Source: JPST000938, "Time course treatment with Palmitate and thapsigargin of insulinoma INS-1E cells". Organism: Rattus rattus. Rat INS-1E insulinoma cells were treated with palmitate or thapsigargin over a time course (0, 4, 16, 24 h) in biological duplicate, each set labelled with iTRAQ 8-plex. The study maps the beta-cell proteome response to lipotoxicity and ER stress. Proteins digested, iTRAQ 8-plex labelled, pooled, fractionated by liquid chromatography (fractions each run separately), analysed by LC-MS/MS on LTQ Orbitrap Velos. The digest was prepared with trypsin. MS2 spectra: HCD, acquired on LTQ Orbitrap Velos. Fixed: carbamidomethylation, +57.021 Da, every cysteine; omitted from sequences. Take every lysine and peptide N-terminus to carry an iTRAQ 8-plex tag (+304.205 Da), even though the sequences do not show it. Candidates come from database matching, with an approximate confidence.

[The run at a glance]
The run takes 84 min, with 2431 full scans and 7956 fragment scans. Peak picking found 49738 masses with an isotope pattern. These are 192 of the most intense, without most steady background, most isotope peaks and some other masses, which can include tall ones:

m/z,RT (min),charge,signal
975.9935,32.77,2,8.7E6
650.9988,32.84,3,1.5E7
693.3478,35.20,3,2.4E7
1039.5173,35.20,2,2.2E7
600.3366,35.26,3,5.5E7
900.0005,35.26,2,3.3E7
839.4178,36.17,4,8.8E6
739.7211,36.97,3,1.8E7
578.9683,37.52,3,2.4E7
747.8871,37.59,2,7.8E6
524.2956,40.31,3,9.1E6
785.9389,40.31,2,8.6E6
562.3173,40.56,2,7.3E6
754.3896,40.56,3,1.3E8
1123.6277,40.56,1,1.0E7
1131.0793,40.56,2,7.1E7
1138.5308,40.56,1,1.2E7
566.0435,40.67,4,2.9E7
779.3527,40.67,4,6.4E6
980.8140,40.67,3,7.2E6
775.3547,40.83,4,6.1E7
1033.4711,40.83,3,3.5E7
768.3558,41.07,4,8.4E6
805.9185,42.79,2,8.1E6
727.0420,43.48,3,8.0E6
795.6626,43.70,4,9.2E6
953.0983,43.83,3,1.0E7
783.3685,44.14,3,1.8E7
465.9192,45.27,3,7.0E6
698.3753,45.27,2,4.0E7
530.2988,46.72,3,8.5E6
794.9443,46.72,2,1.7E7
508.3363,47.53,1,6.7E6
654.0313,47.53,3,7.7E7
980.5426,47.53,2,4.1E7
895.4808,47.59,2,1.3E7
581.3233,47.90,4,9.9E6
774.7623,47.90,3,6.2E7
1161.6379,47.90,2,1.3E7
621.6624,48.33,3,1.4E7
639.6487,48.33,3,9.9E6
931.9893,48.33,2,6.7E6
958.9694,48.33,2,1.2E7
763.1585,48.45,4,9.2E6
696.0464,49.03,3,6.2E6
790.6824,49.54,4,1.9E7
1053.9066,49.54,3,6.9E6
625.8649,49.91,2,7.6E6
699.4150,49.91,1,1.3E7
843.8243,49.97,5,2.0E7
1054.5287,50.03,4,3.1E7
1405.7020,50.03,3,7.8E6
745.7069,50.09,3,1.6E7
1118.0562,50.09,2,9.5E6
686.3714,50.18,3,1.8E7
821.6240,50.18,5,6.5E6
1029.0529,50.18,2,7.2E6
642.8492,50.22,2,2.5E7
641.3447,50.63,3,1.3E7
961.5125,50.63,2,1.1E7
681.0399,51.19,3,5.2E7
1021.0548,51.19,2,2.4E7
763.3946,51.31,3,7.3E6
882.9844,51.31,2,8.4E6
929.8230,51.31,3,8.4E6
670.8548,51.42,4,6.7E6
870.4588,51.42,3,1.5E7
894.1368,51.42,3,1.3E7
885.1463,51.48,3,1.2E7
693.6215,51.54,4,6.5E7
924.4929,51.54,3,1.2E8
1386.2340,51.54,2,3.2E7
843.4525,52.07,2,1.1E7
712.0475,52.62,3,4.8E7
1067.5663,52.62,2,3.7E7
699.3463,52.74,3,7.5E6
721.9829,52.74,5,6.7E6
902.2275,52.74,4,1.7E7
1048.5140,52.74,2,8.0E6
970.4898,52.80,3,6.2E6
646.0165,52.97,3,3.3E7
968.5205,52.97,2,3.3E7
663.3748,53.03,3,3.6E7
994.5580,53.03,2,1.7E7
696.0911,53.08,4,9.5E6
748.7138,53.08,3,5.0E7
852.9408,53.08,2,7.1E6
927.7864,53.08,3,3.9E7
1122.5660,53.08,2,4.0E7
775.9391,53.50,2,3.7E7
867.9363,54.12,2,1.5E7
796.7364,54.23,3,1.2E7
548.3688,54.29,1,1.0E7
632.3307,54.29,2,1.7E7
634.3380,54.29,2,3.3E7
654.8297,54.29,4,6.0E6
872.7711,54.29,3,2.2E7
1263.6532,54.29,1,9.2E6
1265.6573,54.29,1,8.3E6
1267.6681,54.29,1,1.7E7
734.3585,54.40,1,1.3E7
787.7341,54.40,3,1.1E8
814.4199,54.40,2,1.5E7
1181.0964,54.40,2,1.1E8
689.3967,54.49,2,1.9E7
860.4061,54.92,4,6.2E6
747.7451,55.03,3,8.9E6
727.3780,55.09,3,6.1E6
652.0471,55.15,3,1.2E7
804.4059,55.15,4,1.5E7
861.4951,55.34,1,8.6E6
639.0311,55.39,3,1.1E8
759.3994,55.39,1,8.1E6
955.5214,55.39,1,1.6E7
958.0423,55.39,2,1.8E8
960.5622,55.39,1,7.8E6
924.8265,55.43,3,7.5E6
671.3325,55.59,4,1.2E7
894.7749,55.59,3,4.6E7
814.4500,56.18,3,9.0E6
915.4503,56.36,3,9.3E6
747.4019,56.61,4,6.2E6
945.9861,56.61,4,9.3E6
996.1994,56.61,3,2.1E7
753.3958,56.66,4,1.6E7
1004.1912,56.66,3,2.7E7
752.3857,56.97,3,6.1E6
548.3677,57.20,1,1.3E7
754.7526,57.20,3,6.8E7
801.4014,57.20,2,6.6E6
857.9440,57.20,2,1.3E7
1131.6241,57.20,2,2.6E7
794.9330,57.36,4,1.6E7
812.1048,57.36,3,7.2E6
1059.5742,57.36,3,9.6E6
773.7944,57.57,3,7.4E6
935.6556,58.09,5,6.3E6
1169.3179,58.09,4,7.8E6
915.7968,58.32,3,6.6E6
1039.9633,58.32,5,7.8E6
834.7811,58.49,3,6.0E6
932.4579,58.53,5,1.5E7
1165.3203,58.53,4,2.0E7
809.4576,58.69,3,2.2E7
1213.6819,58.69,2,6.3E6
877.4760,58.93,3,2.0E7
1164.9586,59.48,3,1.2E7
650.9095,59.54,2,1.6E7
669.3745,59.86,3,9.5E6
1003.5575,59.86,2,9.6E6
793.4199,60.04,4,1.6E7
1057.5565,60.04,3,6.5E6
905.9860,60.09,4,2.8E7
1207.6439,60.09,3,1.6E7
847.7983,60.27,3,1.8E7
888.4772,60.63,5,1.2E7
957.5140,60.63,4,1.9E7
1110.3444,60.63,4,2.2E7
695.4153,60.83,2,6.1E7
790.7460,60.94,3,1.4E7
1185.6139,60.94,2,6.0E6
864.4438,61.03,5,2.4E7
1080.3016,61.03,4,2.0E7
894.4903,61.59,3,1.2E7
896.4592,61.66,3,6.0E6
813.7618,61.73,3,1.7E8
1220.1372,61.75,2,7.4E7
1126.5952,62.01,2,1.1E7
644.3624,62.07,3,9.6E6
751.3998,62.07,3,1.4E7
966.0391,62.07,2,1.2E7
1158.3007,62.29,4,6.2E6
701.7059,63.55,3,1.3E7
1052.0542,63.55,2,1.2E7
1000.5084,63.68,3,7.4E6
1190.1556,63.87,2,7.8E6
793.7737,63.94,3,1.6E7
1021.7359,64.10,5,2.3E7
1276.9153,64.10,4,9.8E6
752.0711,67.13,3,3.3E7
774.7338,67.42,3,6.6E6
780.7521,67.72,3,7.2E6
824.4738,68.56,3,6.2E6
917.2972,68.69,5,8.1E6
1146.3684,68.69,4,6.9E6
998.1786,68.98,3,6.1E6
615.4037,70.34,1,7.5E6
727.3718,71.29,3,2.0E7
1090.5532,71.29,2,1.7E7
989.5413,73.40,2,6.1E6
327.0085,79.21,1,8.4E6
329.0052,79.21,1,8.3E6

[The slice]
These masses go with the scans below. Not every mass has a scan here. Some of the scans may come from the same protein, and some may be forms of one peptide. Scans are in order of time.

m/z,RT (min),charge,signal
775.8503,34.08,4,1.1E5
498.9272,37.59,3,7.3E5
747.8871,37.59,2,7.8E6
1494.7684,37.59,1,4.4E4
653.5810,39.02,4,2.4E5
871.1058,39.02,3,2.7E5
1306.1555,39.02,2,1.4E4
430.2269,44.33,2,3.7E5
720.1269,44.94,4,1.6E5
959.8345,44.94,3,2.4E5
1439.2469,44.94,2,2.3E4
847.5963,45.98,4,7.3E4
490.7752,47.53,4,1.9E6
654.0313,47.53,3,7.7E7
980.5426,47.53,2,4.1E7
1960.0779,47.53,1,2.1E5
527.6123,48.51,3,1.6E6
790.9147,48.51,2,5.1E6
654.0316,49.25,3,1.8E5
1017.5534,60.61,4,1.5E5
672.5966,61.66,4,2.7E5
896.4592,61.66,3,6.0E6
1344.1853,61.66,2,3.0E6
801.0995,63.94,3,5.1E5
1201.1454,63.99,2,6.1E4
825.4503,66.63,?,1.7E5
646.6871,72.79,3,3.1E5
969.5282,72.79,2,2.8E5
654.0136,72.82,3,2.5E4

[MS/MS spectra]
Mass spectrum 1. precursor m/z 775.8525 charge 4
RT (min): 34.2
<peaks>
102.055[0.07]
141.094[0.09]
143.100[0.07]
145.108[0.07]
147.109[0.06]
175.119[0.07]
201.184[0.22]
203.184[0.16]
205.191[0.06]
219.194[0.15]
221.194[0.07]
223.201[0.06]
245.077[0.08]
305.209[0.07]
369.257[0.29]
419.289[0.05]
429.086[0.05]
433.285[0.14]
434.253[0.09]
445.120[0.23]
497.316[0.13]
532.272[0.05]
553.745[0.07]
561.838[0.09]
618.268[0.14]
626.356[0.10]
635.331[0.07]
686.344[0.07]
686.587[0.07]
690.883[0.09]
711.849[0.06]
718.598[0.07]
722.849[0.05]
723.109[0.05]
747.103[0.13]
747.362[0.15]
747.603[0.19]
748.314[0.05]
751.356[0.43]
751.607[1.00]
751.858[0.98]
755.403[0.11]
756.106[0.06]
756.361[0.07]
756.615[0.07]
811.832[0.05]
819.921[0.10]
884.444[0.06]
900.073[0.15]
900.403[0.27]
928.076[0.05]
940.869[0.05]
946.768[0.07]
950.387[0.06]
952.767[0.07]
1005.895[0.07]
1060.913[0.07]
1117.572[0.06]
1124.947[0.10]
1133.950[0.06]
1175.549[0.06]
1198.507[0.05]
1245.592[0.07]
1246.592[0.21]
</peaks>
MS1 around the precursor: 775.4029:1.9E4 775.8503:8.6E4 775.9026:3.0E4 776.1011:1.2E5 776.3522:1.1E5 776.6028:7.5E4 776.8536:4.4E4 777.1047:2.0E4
Peptide: no confident match

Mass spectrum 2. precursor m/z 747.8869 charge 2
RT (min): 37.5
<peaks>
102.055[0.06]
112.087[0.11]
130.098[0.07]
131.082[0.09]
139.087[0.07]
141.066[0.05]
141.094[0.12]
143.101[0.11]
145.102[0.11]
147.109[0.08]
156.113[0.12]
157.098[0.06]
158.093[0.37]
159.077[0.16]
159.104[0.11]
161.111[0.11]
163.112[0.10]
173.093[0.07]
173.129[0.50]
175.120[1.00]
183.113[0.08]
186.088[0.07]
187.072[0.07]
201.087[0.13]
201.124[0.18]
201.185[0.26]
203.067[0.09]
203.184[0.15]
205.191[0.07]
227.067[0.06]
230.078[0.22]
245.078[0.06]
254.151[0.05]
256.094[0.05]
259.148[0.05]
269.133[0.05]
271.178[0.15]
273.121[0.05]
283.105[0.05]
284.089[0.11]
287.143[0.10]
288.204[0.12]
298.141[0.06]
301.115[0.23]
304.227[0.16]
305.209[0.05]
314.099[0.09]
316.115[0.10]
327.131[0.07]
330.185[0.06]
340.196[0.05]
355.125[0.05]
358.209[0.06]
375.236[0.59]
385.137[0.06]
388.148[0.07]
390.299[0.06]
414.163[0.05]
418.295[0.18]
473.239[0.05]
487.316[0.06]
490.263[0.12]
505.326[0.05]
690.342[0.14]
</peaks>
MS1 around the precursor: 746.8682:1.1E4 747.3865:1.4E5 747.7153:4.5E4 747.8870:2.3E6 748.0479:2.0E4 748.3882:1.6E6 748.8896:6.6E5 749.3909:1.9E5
Peptide: LSANDAEDSLR
Confidence in the match: 0.99
Labelled peaks: 102.055 -> imm E, 112.087 -> imm R-17, 158.093 -> y1-17, 175.120 -> y1, 271.178 -> y2-17, 273.121 -> int(SAN), 288.204 -> y2, 301.115 -> int(AND), 305.209 -> whole tag, 316.115 -> int(DAE), 358.209 -> y3-17, 375.236 -> y3, 388.148 -> int(SAND), 390.299 -> a1, 418.295 -> b1, 473.239 -> y4-17, 487.316 -> b2-18, 490.263 -> y4, 505.326 -> b2, 690.342 -> y6

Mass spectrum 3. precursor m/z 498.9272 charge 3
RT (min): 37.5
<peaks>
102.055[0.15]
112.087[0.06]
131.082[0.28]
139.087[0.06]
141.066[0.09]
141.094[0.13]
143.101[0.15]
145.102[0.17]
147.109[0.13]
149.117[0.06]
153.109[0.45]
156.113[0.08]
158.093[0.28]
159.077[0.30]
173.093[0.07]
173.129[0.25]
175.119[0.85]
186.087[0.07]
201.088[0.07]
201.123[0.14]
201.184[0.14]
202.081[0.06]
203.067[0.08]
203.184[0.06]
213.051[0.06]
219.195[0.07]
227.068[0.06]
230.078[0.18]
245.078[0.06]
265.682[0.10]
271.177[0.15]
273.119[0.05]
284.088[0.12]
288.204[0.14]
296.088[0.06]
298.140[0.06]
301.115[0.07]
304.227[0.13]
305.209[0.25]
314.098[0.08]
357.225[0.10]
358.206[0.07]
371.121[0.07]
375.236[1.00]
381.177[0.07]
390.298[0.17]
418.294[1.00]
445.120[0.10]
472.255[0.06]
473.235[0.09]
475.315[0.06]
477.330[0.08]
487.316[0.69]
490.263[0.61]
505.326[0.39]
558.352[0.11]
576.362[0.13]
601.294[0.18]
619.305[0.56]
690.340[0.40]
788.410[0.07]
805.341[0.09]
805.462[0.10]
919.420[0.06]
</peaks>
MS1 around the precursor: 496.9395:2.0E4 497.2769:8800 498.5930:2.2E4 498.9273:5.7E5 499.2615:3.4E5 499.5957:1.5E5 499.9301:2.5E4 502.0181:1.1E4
Same neutral mass as scan 2, at another charge and at about the same time. Shared peaks include scan 2's b1, b2, y1, y2, y3, y4 and y6.
Peptide: LSANDAEDSLR
Confidence in the match: 0.99
Labelled peaks: 102.055 -> imm E, 112.087 -> imm R-17, 131.082 -> int(SA-28), 141.066 -> int(SA-18), 158.093 -> y1-17, 159.077 -> int(SA), 173.093 -> int(AE-28), 173.129 -> int(SL-28), 175.119 -> y1, 186.087 -> int(AN), 201.088 -> int(AE), 201.123 -> int(SL), 202.081 -> int(ND-28), 203.067 -> int(DS), 227.068 -> int(ED-18), 230.078 -> int(ND), 245.078 -> int(ED), 271.177 -> y2-17, 273.119 -> int(SAN), 288.204 -> y2, 301.115 -> int(AND), 305.209 -> whole tag, 357.225 -> y3-18, 358.206 -> y3-17, 375.236 -> y3, 390.298 -> a1, 418.294 -> b1, 472.255 -> y4-18, 473.235 -> y4-17, 477.330 -> a2, 487.316 -> b2-18, 490.263 -> y4, 505.326 -> b2, 558.352 -> b3-18, 576.362 -> b3, 601.294 -> y5-18, 619.305 -> y5, 690.340 -> y6, 788.410 -> b5-17, 919.420 -> y8

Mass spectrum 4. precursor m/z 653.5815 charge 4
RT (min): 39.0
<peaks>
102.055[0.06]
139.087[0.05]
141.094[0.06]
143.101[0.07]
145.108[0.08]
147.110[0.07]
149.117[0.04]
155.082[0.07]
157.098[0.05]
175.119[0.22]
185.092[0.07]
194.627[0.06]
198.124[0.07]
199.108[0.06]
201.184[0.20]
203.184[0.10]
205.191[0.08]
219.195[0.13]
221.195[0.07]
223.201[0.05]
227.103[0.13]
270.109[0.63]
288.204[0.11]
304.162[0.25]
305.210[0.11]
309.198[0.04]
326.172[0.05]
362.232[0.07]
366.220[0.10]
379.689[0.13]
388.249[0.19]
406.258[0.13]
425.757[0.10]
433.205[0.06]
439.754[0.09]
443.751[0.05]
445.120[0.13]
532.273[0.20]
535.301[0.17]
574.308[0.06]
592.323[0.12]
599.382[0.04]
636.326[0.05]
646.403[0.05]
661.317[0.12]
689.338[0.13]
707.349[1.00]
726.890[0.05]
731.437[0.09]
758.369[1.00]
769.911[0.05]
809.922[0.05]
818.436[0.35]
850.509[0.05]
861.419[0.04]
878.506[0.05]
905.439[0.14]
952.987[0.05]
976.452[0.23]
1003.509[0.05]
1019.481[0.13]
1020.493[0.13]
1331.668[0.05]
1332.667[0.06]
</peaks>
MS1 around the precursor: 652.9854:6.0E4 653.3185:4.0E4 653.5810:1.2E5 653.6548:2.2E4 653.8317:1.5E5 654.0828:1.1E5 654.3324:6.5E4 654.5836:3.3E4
Peptide: TEGDPGDPSKNFPEVEER
Confidence in the match: 0.99
Labelled peaks: 102.055 -> imm E, 155.082 -> int(PG), 157.098 -> int(PS-28), 175.119 -> y1, 185.092 -> int(PS), 199.108 -> int(PE-28), 227.103 -> int(PE), 270.109 -> int(GDP), 304.162 -> y2, 305.210 -> whole tag, 326.172 -> int(PEV), 379.689 -> y6^2+, 406.258 -> b1, 433.205 -> y3, 532.273 -> y4, 535.301 -> b2, 592.323 -> b3, 661.317 -> y5, 689.338 -> b4-18, 707.349 -> b4, 731.437 -> int(PSKN), 758.369 -> y6, 769.911 -> y10^2+, 809.922 -> y11-17^2+, 818.436 -> y11^2+, 861.419 -> b6, 878.506 -> int(PSKNF), 905.439 -> y7, 952.987 -> y14^2+, 976.452 -> b7, 1019.481 -> y8, 1020.493 -> y8 M+1

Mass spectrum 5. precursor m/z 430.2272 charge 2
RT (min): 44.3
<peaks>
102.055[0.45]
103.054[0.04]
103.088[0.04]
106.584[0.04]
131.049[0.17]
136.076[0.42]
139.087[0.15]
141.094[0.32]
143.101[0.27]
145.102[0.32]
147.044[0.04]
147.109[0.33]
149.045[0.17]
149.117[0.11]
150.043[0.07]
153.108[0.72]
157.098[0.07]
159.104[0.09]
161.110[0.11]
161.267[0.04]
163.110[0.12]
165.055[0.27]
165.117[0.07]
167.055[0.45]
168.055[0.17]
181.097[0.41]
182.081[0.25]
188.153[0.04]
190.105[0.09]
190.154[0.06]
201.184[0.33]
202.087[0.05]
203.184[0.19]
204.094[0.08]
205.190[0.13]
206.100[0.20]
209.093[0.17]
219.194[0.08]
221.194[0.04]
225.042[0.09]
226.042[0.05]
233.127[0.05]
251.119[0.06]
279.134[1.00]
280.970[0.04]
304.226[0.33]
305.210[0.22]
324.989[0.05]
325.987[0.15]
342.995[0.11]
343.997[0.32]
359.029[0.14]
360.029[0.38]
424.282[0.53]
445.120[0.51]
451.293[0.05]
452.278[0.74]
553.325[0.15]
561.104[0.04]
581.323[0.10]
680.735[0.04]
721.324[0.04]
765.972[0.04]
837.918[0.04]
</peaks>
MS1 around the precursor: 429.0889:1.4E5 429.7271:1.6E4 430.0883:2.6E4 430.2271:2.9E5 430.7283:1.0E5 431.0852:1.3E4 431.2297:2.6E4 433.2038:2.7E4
Peptide: no peptide assigned

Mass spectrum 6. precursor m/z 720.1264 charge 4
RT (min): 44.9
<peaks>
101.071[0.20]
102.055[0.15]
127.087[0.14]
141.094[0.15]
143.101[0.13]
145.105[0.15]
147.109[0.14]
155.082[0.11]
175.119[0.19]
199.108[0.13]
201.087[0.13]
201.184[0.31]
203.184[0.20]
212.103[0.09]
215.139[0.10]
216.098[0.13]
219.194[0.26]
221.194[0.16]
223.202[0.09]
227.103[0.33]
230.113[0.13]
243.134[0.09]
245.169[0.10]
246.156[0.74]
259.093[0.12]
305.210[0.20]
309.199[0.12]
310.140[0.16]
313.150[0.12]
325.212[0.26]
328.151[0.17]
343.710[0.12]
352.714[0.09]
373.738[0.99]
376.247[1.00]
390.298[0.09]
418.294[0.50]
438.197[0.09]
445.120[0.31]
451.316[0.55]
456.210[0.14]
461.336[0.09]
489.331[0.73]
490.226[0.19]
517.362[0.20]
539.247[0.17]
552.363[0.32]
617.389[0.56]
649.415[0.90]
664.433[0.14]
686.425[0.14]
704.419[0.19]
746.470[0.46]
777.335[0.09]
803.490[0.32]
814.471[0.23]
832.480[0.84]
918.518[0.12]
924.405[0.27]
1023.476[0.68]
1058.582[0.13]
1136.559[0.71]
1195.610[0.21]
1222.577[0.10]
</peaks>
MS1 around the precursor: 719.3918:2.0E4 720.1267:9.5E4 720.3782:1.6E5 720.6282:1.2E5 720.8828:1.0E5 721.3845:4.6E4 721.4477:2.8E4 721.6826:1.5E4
Peptide: ALQSQPETQTLEEAEDGPPTK
Confidence in the match: 0.99
Labelled peaks: 101.071 -> imm Q, 102.055 -> imm E, 127.087 -> int(GP-28), 155.082 -> int(GP), 199.108 -> int(PT), 201.087 -> int(EA), 212.103 -> int(TQ-18), 215.139 -> int(TL), 216.098 -> int(QS), 227.103 -> int(PE), 230.113 -> int(TQ), 243.134 -> int(LE), 259.093 -> int(EE), 305.210 -> whole tag, 310.140 -> int(PET-18), 313.150 -> int(SQP), 325.212 -> y3^2+, 328.151 -> int(PET), 373.738 -> y4^2+, 376.247 -> b1, 451.316 -> y1, 456.210 -> int(QPET), 461.336 -> a2, 489.331 -> b2, 552.363 -> y2, 617.389 -> b3, 649.415 -> y3, 704.419 -> b4, 746.470 -> y4, 803.490 -> y5, 814.471 -> b5-18, 832.480 -> b5, 918.518 -> y6, 1058.582 -> b7

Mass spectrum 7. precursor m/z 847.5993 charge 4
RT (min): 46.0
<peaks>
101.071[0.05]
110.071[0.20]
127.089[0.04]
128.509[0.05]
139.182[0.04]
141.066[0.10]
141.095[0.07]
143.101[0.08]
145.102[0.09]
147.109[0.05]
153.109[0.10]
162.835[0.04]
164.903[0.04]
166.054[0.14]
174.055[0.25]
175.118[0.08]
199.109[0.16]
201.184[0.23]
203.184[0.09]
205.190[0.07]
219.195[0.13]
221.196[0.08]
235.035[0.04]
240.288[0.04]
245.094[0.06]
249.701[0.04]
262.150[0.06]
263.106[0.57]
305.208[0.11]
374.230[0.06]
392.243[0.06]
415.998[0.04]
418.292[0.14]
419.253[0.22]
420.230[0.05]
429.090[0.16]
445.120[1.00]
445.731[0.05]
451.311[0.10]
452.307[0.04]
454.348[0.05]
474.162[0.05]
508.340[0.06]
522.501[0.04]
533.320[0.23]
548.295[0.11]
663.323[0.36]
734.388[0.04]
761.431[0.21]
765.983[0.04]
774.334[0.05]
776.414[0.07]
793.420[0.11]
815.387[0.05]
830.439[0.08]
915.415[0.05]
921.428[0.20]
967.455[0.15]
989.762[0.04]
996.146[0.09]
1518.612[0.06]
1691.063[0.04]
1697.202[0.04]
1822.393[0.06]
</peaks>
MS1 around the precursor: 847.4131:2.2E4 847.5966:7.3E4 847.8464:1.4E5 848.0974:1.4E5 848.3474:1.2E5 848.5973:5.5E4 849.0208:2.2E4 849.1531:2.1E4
Peptide: no reliable match

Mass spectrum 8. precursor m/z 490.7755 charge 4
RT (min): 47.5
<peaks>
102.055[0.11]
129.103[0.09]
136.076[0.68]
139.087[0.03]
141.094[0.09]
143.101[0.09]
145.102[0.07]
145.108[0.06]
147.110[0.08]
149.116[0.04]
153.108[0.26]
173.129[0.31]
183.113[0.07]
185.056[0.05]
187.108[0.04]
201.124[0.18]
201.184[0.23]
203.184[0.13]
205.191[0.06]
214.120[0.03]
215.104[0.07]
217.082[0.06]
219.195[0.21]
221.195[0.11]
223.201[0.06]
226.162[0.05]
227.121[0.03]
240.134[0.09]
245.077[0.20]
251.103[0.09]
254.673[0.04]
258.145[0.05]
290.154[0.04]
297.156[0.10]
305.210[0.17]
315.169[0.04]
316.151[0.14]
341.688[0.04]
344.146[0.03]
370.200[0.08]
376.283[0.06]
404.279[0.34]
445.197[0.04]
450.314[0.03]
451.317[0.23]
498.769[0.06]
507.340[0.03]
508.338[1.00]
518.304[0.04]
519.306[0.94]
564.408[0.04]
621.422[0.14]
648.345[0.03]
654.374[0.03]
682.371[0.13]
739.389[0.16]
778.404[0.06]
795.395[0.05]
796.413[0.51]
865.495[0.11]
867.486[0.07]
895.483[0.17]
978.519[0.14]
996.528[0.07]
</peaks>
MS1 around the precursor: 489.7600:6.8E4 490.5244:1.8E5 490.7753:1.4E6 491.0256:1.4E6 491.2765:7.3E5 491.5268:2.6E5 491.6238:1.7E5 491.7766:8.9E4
Peptide: VDYGGVTVDELGK
Confidence in the match: 0.99
Labelled peaks: 102.055 -> imm E, 136.076 -> imm Y, 173.129 -> int(VT-28), 183.113 -> int(VT-18), 187.108 -> int(VD-28), 201.124 -> int(VT), 214.120 -> int(GGV), 215.104 -> int(VD), 217.082 -> int(DE-28), 226.162 -> y1^2+, 240.134 -> int(GVT-18), 245.077 -> int(DE), 254.673 -> y2^2+, 258.145 -> int(GVT), 305.210 -> whole tag, 315.169 -> int(GGVT), 316.151 -> int(TVD), 344.146 -> int(VDE), 376.283 -> a1, 404.279 -> b1, 445.197 -> int(TVDE), 451.317 -> y1, 508.338 -> y2, 519.306 -> b2, 621.422 -> y3, 654.374 -> a3, 682.371 -> b3, 739.389 -> b4, 778.404 -> b5-18, 796.413 -> b5, 865.495 -> y5, 867.486 -> a6, 895.483 -> b6, 978.519 -> b7-18, 996.528 -> b7

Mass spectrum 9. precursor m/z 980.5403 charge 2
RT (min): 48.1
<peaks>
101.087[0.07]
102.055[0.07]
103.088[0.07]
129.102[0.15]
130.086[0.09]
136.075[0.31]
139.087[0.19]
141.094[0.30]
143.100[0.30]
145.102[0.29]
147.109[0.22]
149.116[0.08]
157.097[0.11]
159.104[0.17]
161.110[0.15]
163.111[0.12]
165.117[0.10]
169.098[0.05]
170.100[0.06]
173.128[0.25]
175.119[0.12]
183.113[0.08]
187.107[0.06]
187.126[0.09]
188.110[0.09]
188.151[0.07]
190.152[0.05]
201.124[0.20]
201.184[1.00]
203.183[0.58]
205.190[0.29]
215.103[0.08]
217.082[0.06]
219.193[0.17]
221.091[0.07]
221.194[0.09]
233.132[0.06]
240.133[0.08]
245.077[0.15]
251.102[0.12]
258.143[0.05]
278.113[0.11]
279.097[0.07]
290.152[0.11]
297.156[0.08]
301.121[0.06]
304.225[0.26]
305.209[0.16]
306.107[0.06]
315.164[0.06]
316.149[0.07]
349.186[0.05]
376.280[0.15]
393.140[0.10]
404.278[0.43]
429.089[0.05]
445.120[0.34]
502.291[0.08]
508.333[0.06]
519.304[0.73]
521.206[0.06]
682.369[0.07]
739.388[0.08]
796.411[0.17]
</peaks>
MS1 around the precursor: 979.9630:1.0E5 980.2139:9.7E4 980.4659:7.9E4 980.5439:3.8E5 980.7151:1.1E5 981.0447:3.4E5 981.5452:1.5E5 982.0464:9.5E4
The same neutral mass as scan 8, in a different charge state. Shared peaks include scan 8's b1, b2, b3, b4, b5 and y2.
Peptide: VDYGGVTVDELGK
Confidence in the match: 0.99
Labelled peaks: 102.055 -> imm E, 136.075 -> imm Y, 305.209 -> whole tag, 376.280 -> a1, 404.278 -> b1, 508.333 -> y2, 519.304 -> b2, 682.369 -> b3, 739.388 -> b4, 796.411 -> b5

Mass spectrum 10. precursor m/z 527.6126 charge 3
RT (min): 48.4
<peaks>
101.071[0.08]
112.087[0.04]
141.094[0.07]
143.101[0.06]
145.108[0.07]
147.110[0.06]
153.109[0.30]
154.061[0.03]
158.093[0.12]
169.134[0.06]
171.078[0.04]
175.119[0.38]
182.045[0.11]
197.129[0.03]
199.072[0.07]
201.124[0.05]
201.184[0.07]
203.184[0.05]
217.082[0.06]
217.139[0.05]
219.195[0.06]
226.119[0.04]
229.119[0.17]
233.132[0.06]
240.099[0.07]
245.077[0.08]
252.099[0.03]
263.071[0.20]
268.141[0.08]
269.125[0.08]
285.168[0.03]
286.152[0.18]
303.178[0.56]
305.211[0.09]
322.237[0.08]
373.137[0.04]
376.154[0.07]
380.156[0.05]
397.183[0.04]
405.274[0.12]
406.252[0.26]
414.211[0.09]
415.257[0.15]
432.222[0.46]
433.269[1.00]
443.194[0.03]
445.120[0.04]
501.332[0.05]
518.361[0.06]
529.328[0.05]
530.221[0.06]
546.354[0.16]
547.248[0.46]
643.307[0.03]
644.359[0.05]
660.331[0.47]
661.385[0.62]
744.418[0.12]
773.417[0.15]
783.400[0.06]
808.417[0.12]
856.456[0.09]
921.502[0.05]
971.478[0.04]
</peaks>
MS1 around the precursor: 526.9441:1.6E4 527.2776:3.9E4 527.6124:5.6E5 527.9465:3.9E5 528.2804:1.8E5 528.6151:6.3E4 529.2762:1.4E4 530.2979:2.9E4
Peptide: QLDM[Oxidation]ILDEQR
Confidence in the match: 0.99
Labelled peaks: 101.071 -> imm Q, 112.087 -> imm R-17, 158.093 -> y1-17, 175.119 -> y1, 201.124 -> int(LD-28), 217.082 -> int(DE-28), 229.119 -> int(LD), 245.077 -> int(DE), 263.071 -> int(DM[Oxidation]), 285.168 -> y2-18, 286.152 -> y2-17, 303.178 -> y2, 305.211 -> whole tag, 373.137 -> int(DEQ), 376.154 -> int(LDM[Oxidation]), 405.274 -> a1, 414.211 -> y3-18, 432.222 -> y3, 433.269 -> b1, 518.361 -> a2, 529.328 -> b2-17, 530.221 -> y4-17, 546.354 -> b2, 547.248 -> y4, 643.307 -> y5-17, 644.359 -> b3-17, 660.331 -> y5, 661.385 -> b3, 744.418 -> b4-64, 773.417 -> y6, 808.417 -> b4, 856.456 -> y7-64, 921.502 -> b5, 971.478 -> y8-64

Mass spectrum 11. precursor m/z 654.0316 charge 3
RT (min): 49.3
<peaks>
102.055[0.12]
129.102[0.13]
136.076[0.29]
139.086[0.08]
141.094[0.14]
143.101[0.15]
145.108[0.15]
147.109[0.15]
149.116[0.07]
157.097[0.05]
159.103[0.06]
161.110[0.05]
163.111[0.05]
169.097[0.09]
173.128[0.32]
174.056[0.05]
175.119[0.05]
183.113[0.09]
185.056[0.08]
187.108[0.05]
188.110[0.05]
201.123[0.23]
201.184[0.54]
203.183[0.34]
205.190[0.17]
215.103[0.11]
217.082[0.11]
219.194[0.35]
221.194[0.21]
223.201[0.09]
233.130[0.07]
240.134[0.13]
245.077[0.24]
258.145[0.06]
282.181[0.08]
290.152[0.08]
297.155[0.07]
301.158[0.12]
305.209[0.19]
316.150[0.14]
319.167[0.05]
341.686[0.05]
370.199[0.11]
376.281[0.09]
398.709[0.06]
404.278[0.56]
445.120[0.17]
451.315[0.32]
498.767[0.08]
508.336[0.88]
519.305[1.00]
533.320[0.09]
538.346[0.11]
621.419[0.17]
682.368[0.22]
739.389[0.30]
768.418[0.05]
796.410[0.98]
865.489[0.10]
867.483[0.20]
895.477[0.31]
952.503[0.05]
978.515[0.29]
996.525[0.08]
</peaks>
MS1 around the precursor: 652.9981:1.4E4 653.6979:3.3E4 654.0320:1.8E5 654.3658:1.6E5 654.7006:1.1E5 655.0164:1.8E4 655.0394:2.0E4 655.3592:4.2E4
The same neutral mass as scan 8, in a different charge state, but 2 min later. Recurring here: that scan's b4, b5, b6, b7, y1, y2, y3 and y5.
Peptide: VDYGGVTVDELGK
Confidence in the match: 0.99
Labelled peaks: 102.055 -> imm E, 129.102 -> int(GV-28), 136.076 -> imm Y, 157.097 -> int(GV), 173.128 -> int(VT-28), 183.113 -> int(VT-18), 187.108 -> int(VD-28), 201.123 -> int(VT), 215.103 -> int(VD), 217.082 -> int(DE-28), 240.134 -> int(GVT-18), 245.077 -> int(DE), 258.145 -> int(GVT), 305.209 -> whole tag, 316.150 -> int(TVD), 376.281 -> a1, 404.278 -> b1, 451.315 -> y1, 508.336 -> y2, 519.305 -> b2, 621.419 -> y3, 682.368 -> b3, 739.389 -> b4, 768.418 -> a5, 796.410 -> b5, 865.489 -> y5, 867.483 -> a6, 895.477 -> b6, 978.515 -> b7-18, 996.525 -> b7

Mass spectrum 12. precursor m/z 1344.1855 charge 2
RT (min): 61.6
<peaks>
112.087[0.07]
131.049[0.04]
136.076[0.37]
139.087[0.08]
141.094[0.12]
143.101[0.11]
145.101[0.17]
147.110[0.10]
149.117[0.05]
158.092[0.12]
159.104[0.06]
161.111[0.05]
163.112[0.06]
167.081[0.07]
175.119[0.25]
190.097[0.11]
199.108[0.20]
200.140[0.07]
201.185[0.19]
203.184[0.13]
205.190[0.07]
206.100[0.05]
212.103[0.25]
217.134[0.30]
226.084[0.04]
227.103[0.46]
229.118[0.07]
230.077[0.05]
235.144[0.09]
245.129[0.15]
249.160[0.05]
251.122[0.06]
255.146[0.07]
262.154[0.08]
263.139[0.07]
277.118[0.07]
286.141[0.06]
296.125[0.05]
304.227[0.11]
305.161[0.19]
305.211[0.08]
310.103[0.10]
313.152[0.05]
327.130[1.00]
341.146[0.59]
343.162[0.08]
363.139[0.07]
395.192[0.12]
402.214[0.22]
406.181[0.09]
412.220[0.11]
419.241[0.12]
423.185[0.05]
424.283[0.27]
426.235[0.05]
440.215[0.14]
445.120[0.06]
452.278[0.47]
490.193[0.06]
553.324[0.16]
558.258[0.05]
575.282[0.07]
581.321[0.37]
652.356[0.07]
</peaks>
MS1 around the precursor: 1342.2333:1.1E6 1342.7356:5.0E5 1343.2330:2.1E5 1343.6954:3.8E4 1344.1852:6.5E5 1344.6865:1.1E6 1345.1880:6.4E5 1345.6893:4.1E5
Peptide: FEAYPNDLYVEGLPENIPFR
Confidence in the match: 0.90
Labelled peaks: 112.087 -> imm R-17, 136.076 -> imm Y, 158.092 -> y1-17, 175.119 -> y1, 286.141 -> int(VEG), 305.161 -> y2-17, 305.211 -> whole tag, 327.130 -> int(PND), 341.146 -> int(PEN), 343.162 -> int(NDL), 402.214 -> y3-17, 419.241 -> y3, 424.283 -> a1, 440.215 -> int(PNDL), 452.278 -> b1, 490.193 -> int(YPND), 553.324 -> a2, 581.321 -> b2, 652.356 -> b3

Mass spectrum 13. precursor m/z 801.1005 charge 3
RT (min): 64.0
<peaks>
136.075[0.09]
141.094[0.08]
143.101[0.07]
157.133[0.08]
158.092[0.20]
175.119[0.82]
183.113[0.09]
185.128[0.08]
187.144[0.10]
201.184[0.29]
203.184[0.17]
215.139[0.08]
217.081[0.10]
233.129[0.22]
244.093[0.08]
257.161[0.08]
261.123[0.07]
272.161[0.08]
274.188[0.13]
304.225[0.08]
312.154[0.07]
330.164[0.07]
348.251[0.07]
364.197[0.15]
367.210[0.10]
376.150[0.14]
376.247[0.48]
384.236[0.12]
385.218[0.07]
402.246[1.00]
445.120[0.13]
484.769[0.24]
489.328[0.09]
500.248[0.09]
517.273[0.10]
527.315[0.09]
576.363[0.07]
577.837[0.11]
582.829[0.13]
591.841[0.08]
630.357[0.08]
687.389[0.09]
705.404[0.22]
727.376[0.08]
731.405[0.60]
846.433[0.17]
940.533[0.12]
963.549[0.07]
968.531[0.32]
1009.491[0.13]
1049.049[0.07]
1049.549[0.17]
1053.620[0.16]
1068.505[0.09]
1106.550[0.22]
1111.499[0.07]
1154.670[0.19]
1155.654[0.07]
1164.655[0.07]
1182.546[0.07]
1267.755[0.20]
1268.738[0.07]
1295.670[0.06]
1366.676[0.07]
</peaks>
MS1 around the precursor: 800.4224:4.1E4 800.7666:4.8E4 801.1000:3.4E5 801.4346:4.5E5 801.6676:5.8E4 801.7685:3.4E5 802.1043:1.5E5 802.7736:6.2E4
Peptide: ALSEIAGITLPYDTLDQVR plus a sodium ion in place of a proton (+21.982 Da), site not determined
Confidence in the match: 0.90
Labelled peaks: 136.075 -> imm Y, 157.133 -> int(IA-28), 158.092 -> y1-17, 175.119 -> y1, 185.128 -> int(IA), 187.144 -> int(IT-28), 215.139 -> int(IT), 217.081 -> int(DT), 233.129 -> int(PY-28), 244.093 -> int(DQ), 257.161 -> y2-17, 261.123 -> int(PY), 272.161 -> int(GIT), 274.188 -> y2, 312.154 -> int(DTL-18), 330.164 -> int(DTL), 348.251 -> a1, 376.150 -> int(PYD), 376.247 -> b1, 384.236 -> y3-18, 385.218 -> y3-17, 402.246 -> y3, 500.248 -> y4-17, 517.273 -> y4, 576.363 -> b3, 630.357 -> y5, 731.405 -> y6, 846.433 -> y7, 940.533 -> a7, 968.531 -> b7, 1009.491 -> y8, 1106.550 -> y9, 1164.655 -> b9-18

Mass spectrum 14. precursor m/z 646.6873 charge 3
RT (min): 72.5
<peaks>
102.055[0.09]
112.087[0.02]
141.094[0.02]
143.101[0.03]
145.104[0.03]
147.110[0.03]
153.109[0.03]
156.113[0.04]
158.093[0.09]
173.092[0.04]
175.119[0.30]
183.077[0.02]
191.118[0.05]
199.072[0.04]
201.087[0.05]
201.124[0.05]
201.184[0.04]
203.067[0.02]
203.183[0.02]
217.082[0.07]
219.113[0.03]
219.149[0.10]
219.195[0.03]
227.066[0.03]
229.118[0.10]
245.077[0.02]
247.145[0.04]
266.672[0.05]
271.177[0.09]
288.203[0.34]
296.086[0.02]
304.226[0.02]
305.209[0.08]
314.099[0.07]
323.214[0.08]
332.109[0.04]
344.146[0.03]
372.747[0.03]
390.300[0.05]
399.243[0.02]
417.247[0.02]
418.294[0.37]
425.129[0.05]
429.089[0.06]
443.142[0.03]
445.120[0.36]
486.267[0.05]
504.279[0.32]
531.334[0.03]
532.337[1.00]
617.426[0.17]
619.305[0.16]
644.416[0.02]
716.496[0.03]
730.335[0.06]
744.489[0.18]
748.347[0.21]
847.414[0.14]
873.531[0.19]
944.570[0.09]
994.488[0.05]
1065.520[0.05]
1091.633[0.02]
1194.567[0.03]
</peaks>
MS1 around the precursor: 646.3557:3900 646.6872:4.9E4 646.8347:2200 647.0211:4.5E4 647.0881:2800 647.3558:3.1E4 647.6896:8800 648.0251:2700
Peptide: LNLVEAFVEDSELR
Confidence in the match: 0.99
Labelled peaks: 102.055 -> imm E, 112.087 -> imm R-17, 158.093 -> y1-17, 173.092 -> int(EA-28), 175.119 -> y1, 183.077 -> int(EA-18), 191.118 -> int(AF-28), 199.072 -> int(SE-18), 201.087 -> int(EA), 201.124 -> int(VE-28), 203.067 -> int(DS), 217.082 -> int(SE), 219.113 -> int(AF), 219.149 -> int(FV-28), 227.066 -> int(ED-18), 229.118 -> int(VE), 245.077 -> int(ED), 247.145 -> int(FV), 271.177 -> y2-17, 288.203 -> y2, 305.209 -> whole tag, 314.099 -> int(EDS-18), 332.109 -> int(EDS), 344.146 -> int(VED), 390.300 -> a1, 399.243 -> y3-18, 417.247 -> y3, 418.294 -> b1, 486.267 -> y4-18, 504.279 -> y4, 532.337 -> b2, 617.426 -> a3, 619.305 -> y5, 716.496 -> a4, 730.335 -> y6-18, 744.489 -> b4, 748.347 -> y6, 847.414 -> y7, 873.531 -> b5, 944.570 -> b6, 994.488 -> y8, 1065.520 -> y9, 1091.633 -> b7, 1194.567 -> y10

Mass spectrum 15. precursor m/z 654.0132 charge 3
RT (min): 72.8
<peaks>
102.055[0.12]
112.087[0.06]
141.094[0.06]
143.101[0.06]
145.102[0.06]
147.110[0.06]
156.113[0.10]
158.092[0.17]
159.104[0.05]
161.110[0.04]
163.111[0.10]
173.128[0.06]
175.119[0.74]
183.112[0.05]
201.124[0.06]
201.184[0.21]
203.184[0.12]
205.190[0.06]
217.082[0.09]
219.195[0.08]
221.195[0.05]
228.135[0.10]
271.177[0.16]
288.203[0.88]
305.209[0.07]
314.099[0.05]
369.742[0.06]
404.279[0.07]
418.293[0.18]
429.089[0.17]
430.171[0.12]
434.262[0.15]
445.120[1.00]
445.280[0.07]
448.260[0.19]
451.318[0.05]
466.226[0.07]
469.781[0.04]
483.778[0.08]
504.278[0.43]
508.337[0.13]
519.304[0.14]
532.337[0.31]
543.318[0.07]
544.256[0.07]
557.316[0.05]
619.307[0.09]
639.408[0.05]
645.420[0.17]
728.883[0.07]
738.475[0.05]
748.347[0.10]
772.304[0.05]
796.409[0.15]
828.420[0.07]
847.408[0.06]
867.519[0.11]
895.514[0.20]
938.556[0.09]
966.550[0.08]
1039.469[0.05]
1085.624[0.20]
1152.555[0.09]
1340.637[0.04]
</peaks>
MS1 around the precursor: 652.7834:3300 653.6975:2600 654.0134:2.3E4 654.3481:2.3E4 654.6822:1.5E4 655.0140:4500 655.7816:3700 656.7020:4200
Relative to scan 14, the neutral mass is about 21.98 Da heavier. The peaks in common include scan 14's b1, b2, y1, y2, y4, y5, y6 and y7. Moved by the same mass: scan 14's b5 to 895.514, b6 to 966.550.
Peptide: LNLVEAFVEDSELR + a sodium ion in place of a proton (+21.982 Da) (site open)
Confidence in the match: 0.90
Labelled peaks: 102.055 -> imm E, 112.087 -> imm R-17, 158.092 -> y1-17, 175.119 -> y1, 217.082 -> int(SE), 228.135 -> int(NL), 271.177 -> y2-17, 288.203 -> y2, 305.209 -> whole tag, 418.293 -> b1, 504.278 -> y4, 532.337 -> b2, 619.307 -> y5, 645.420 -> b3, 748.347 -> y6, 847.408 -> y7, 867.519 -> a5, 895.514 -> b5, 938.556 -> a6, 966.550 -> b6

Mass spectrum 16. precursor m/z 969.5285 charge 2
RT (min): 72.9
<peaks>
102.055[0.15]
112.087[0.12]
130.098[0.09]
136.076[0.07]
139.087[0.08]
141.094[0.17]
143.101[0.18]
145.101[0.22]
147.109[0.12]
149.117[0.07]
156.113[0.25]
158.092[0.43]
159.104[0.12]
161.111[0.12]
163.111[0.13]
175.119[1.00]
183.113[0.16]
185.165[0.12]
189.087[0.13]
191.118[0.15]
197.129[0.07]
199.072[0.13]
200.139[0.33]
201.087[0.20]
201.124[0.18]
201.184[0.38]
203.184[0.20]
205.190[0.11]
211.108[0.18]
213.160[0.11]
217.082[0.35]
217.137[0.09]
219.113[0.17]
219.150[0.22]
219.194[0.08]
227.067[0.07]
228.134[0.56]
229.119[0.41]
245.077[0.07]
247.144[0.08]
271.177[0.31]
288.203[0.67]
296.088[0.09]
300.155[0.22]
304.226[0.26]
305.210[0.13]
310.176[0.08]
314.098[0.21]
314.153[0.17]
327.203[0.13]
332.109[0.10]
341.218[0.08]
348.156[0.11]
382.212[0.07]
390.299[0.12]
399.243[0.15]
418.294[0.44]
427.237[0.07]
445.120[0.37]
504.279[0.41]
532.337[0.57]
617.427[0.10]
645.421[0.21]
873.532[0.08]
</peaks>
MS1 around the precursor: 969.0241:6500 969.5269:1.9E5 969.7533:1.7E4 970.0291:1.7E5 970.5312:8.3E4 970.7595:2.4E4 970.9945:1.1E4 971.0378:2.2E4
Same neutral mass as scan 14, at another charge and at about the same time. Recurring here: scan 14's b1, b2, b5, y1, y2 and y4.
Peptide: LNLVEAFVEDSELR
Confidence in the match: 0.99
Labelled peaks: 102.055 -> imm E, 112.087 -> imm R-17, 158.092 -> y1-17, 175.119 -> y1, 271.177 -> y2-17, 288.203 -> y2, 300.155 -> int(VEA), 305.210 -> whole tag, 314.098 -> int(EDS-18), 327.203 -> int(NLV), 332.109 -> int(EDS), 348.156 -> int(EAF), 390.299 -> a1, 399.243 -> y3-18, 418.294 -> b1, 504.279 -> y4, 532.337 -> b2, 617.427 -> a3, 645.421 -> b3, 873.532 -> b5

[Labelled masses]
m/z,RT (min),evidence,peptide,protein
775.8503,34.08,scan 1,no label,-
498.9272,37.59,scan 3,LSANDAEDSLR,Pgap1
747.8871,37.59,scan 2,LSANDAEDSLR,Pgap1
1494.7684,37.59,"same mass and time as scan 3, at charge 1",LSANDAEDSLR,Pgap1
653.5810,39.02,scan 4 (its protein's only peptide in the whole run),TEGDPGDPSKNFPEVEER,Epg5 (rests on one peptide)
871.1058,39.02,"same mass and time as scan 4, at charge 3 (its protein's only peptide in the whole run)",TEGDPGDPSKNFPEVEER,Epg5 (rests on one peptide)
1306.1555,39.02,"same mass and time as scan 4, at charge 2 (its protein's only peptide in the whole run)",TEGDPGDPSKNFPEVEER,Epg5 (rests on one peptide)
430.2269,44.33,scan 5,no label,-
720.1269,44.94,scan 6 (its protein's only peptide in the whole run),ALQSQPETQTLEEAEDGPPTK,Toe1 (rests on one peptide)
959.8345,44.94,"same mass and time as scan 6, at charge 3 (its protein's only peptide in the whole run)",ALQSQPETQTLEEAEDGPPTK,Toe1 (rests on one peptide)
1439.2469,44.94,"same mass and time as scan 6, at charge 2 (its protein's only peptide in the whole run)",ALQSQPETQTLEEAEDGPPTK,Toe1 (rests on one peptide)
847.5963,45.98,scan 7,no label,-
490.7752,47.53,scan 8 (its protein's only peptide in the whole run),VDYGGVTVDELGK,Pebp1 (rests on one peptide)
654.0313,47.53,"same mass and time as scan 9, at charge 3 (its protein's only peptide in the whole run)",VDYGGVTVDELGK,Pebp1 (rests on one peptide)
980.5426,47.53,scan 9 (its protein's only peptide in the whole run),VDYGGVTVDELGK,Pebp1 (rests on one peptide)
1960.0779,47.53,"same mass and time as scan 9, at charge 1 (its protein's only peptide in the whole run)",VDYGGVTVDELGK,Pebp1 (rests on one peptide)
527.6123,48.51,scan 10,QLDM[Oxidation]ILDEQR,Lman1
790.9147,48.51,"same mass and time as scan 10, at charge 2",QLDM[Oxidation]ILDEQR,Lman1
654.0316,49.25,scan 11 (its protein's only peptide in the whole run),VDYGGVTVDELGK,Pebp1 (rests on one peptide)
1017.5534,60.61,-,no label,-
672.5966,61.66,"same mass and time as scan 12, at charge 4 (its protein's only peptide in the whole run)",FEAYPNDLYVEGLPENIPFR,Gtf2i (rests on one peptide)
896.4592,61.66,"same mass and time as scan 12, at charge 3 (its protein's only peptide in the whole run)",FEAYPNDLYVEGLPENIPFR,Gtf2i (rests on one peptide)
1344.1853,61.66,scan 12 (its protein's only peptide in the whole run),FEAYPNDLYVEGLPENIPFR,Gtf2i (rests on one peptide)
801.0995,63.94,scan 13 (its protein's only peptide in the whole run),ALSEIAGITLPYDTLDQVR with a sodium ion in place of a proton (+21.982 Da) (unlocalised),Ndufs1 (rests on one peptide)
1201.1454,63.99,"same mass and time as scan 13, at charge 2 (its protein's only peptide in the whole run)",ALSEIAGITLPYDTLDQVR + a sodium ion in place of a proton (+21.982 Da) (site open),Ndufs1 (rests on one peptide)
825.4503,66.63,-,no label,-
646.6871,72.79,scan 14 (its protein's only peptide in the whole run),LNLVEAFVEDSELR,Msh2 (rests on one peptide)
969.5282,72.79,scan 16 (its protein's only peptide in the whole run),LNLVEAFVEDSELR,Msh2 (rests on one peptide)
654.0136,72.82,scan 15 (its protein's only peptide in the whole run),"LNLVEAFVEDSELR and a sodium ion in place of a proton (+21.982 Da), position not fixed by the fragments",Msh2 (rests on one peptide)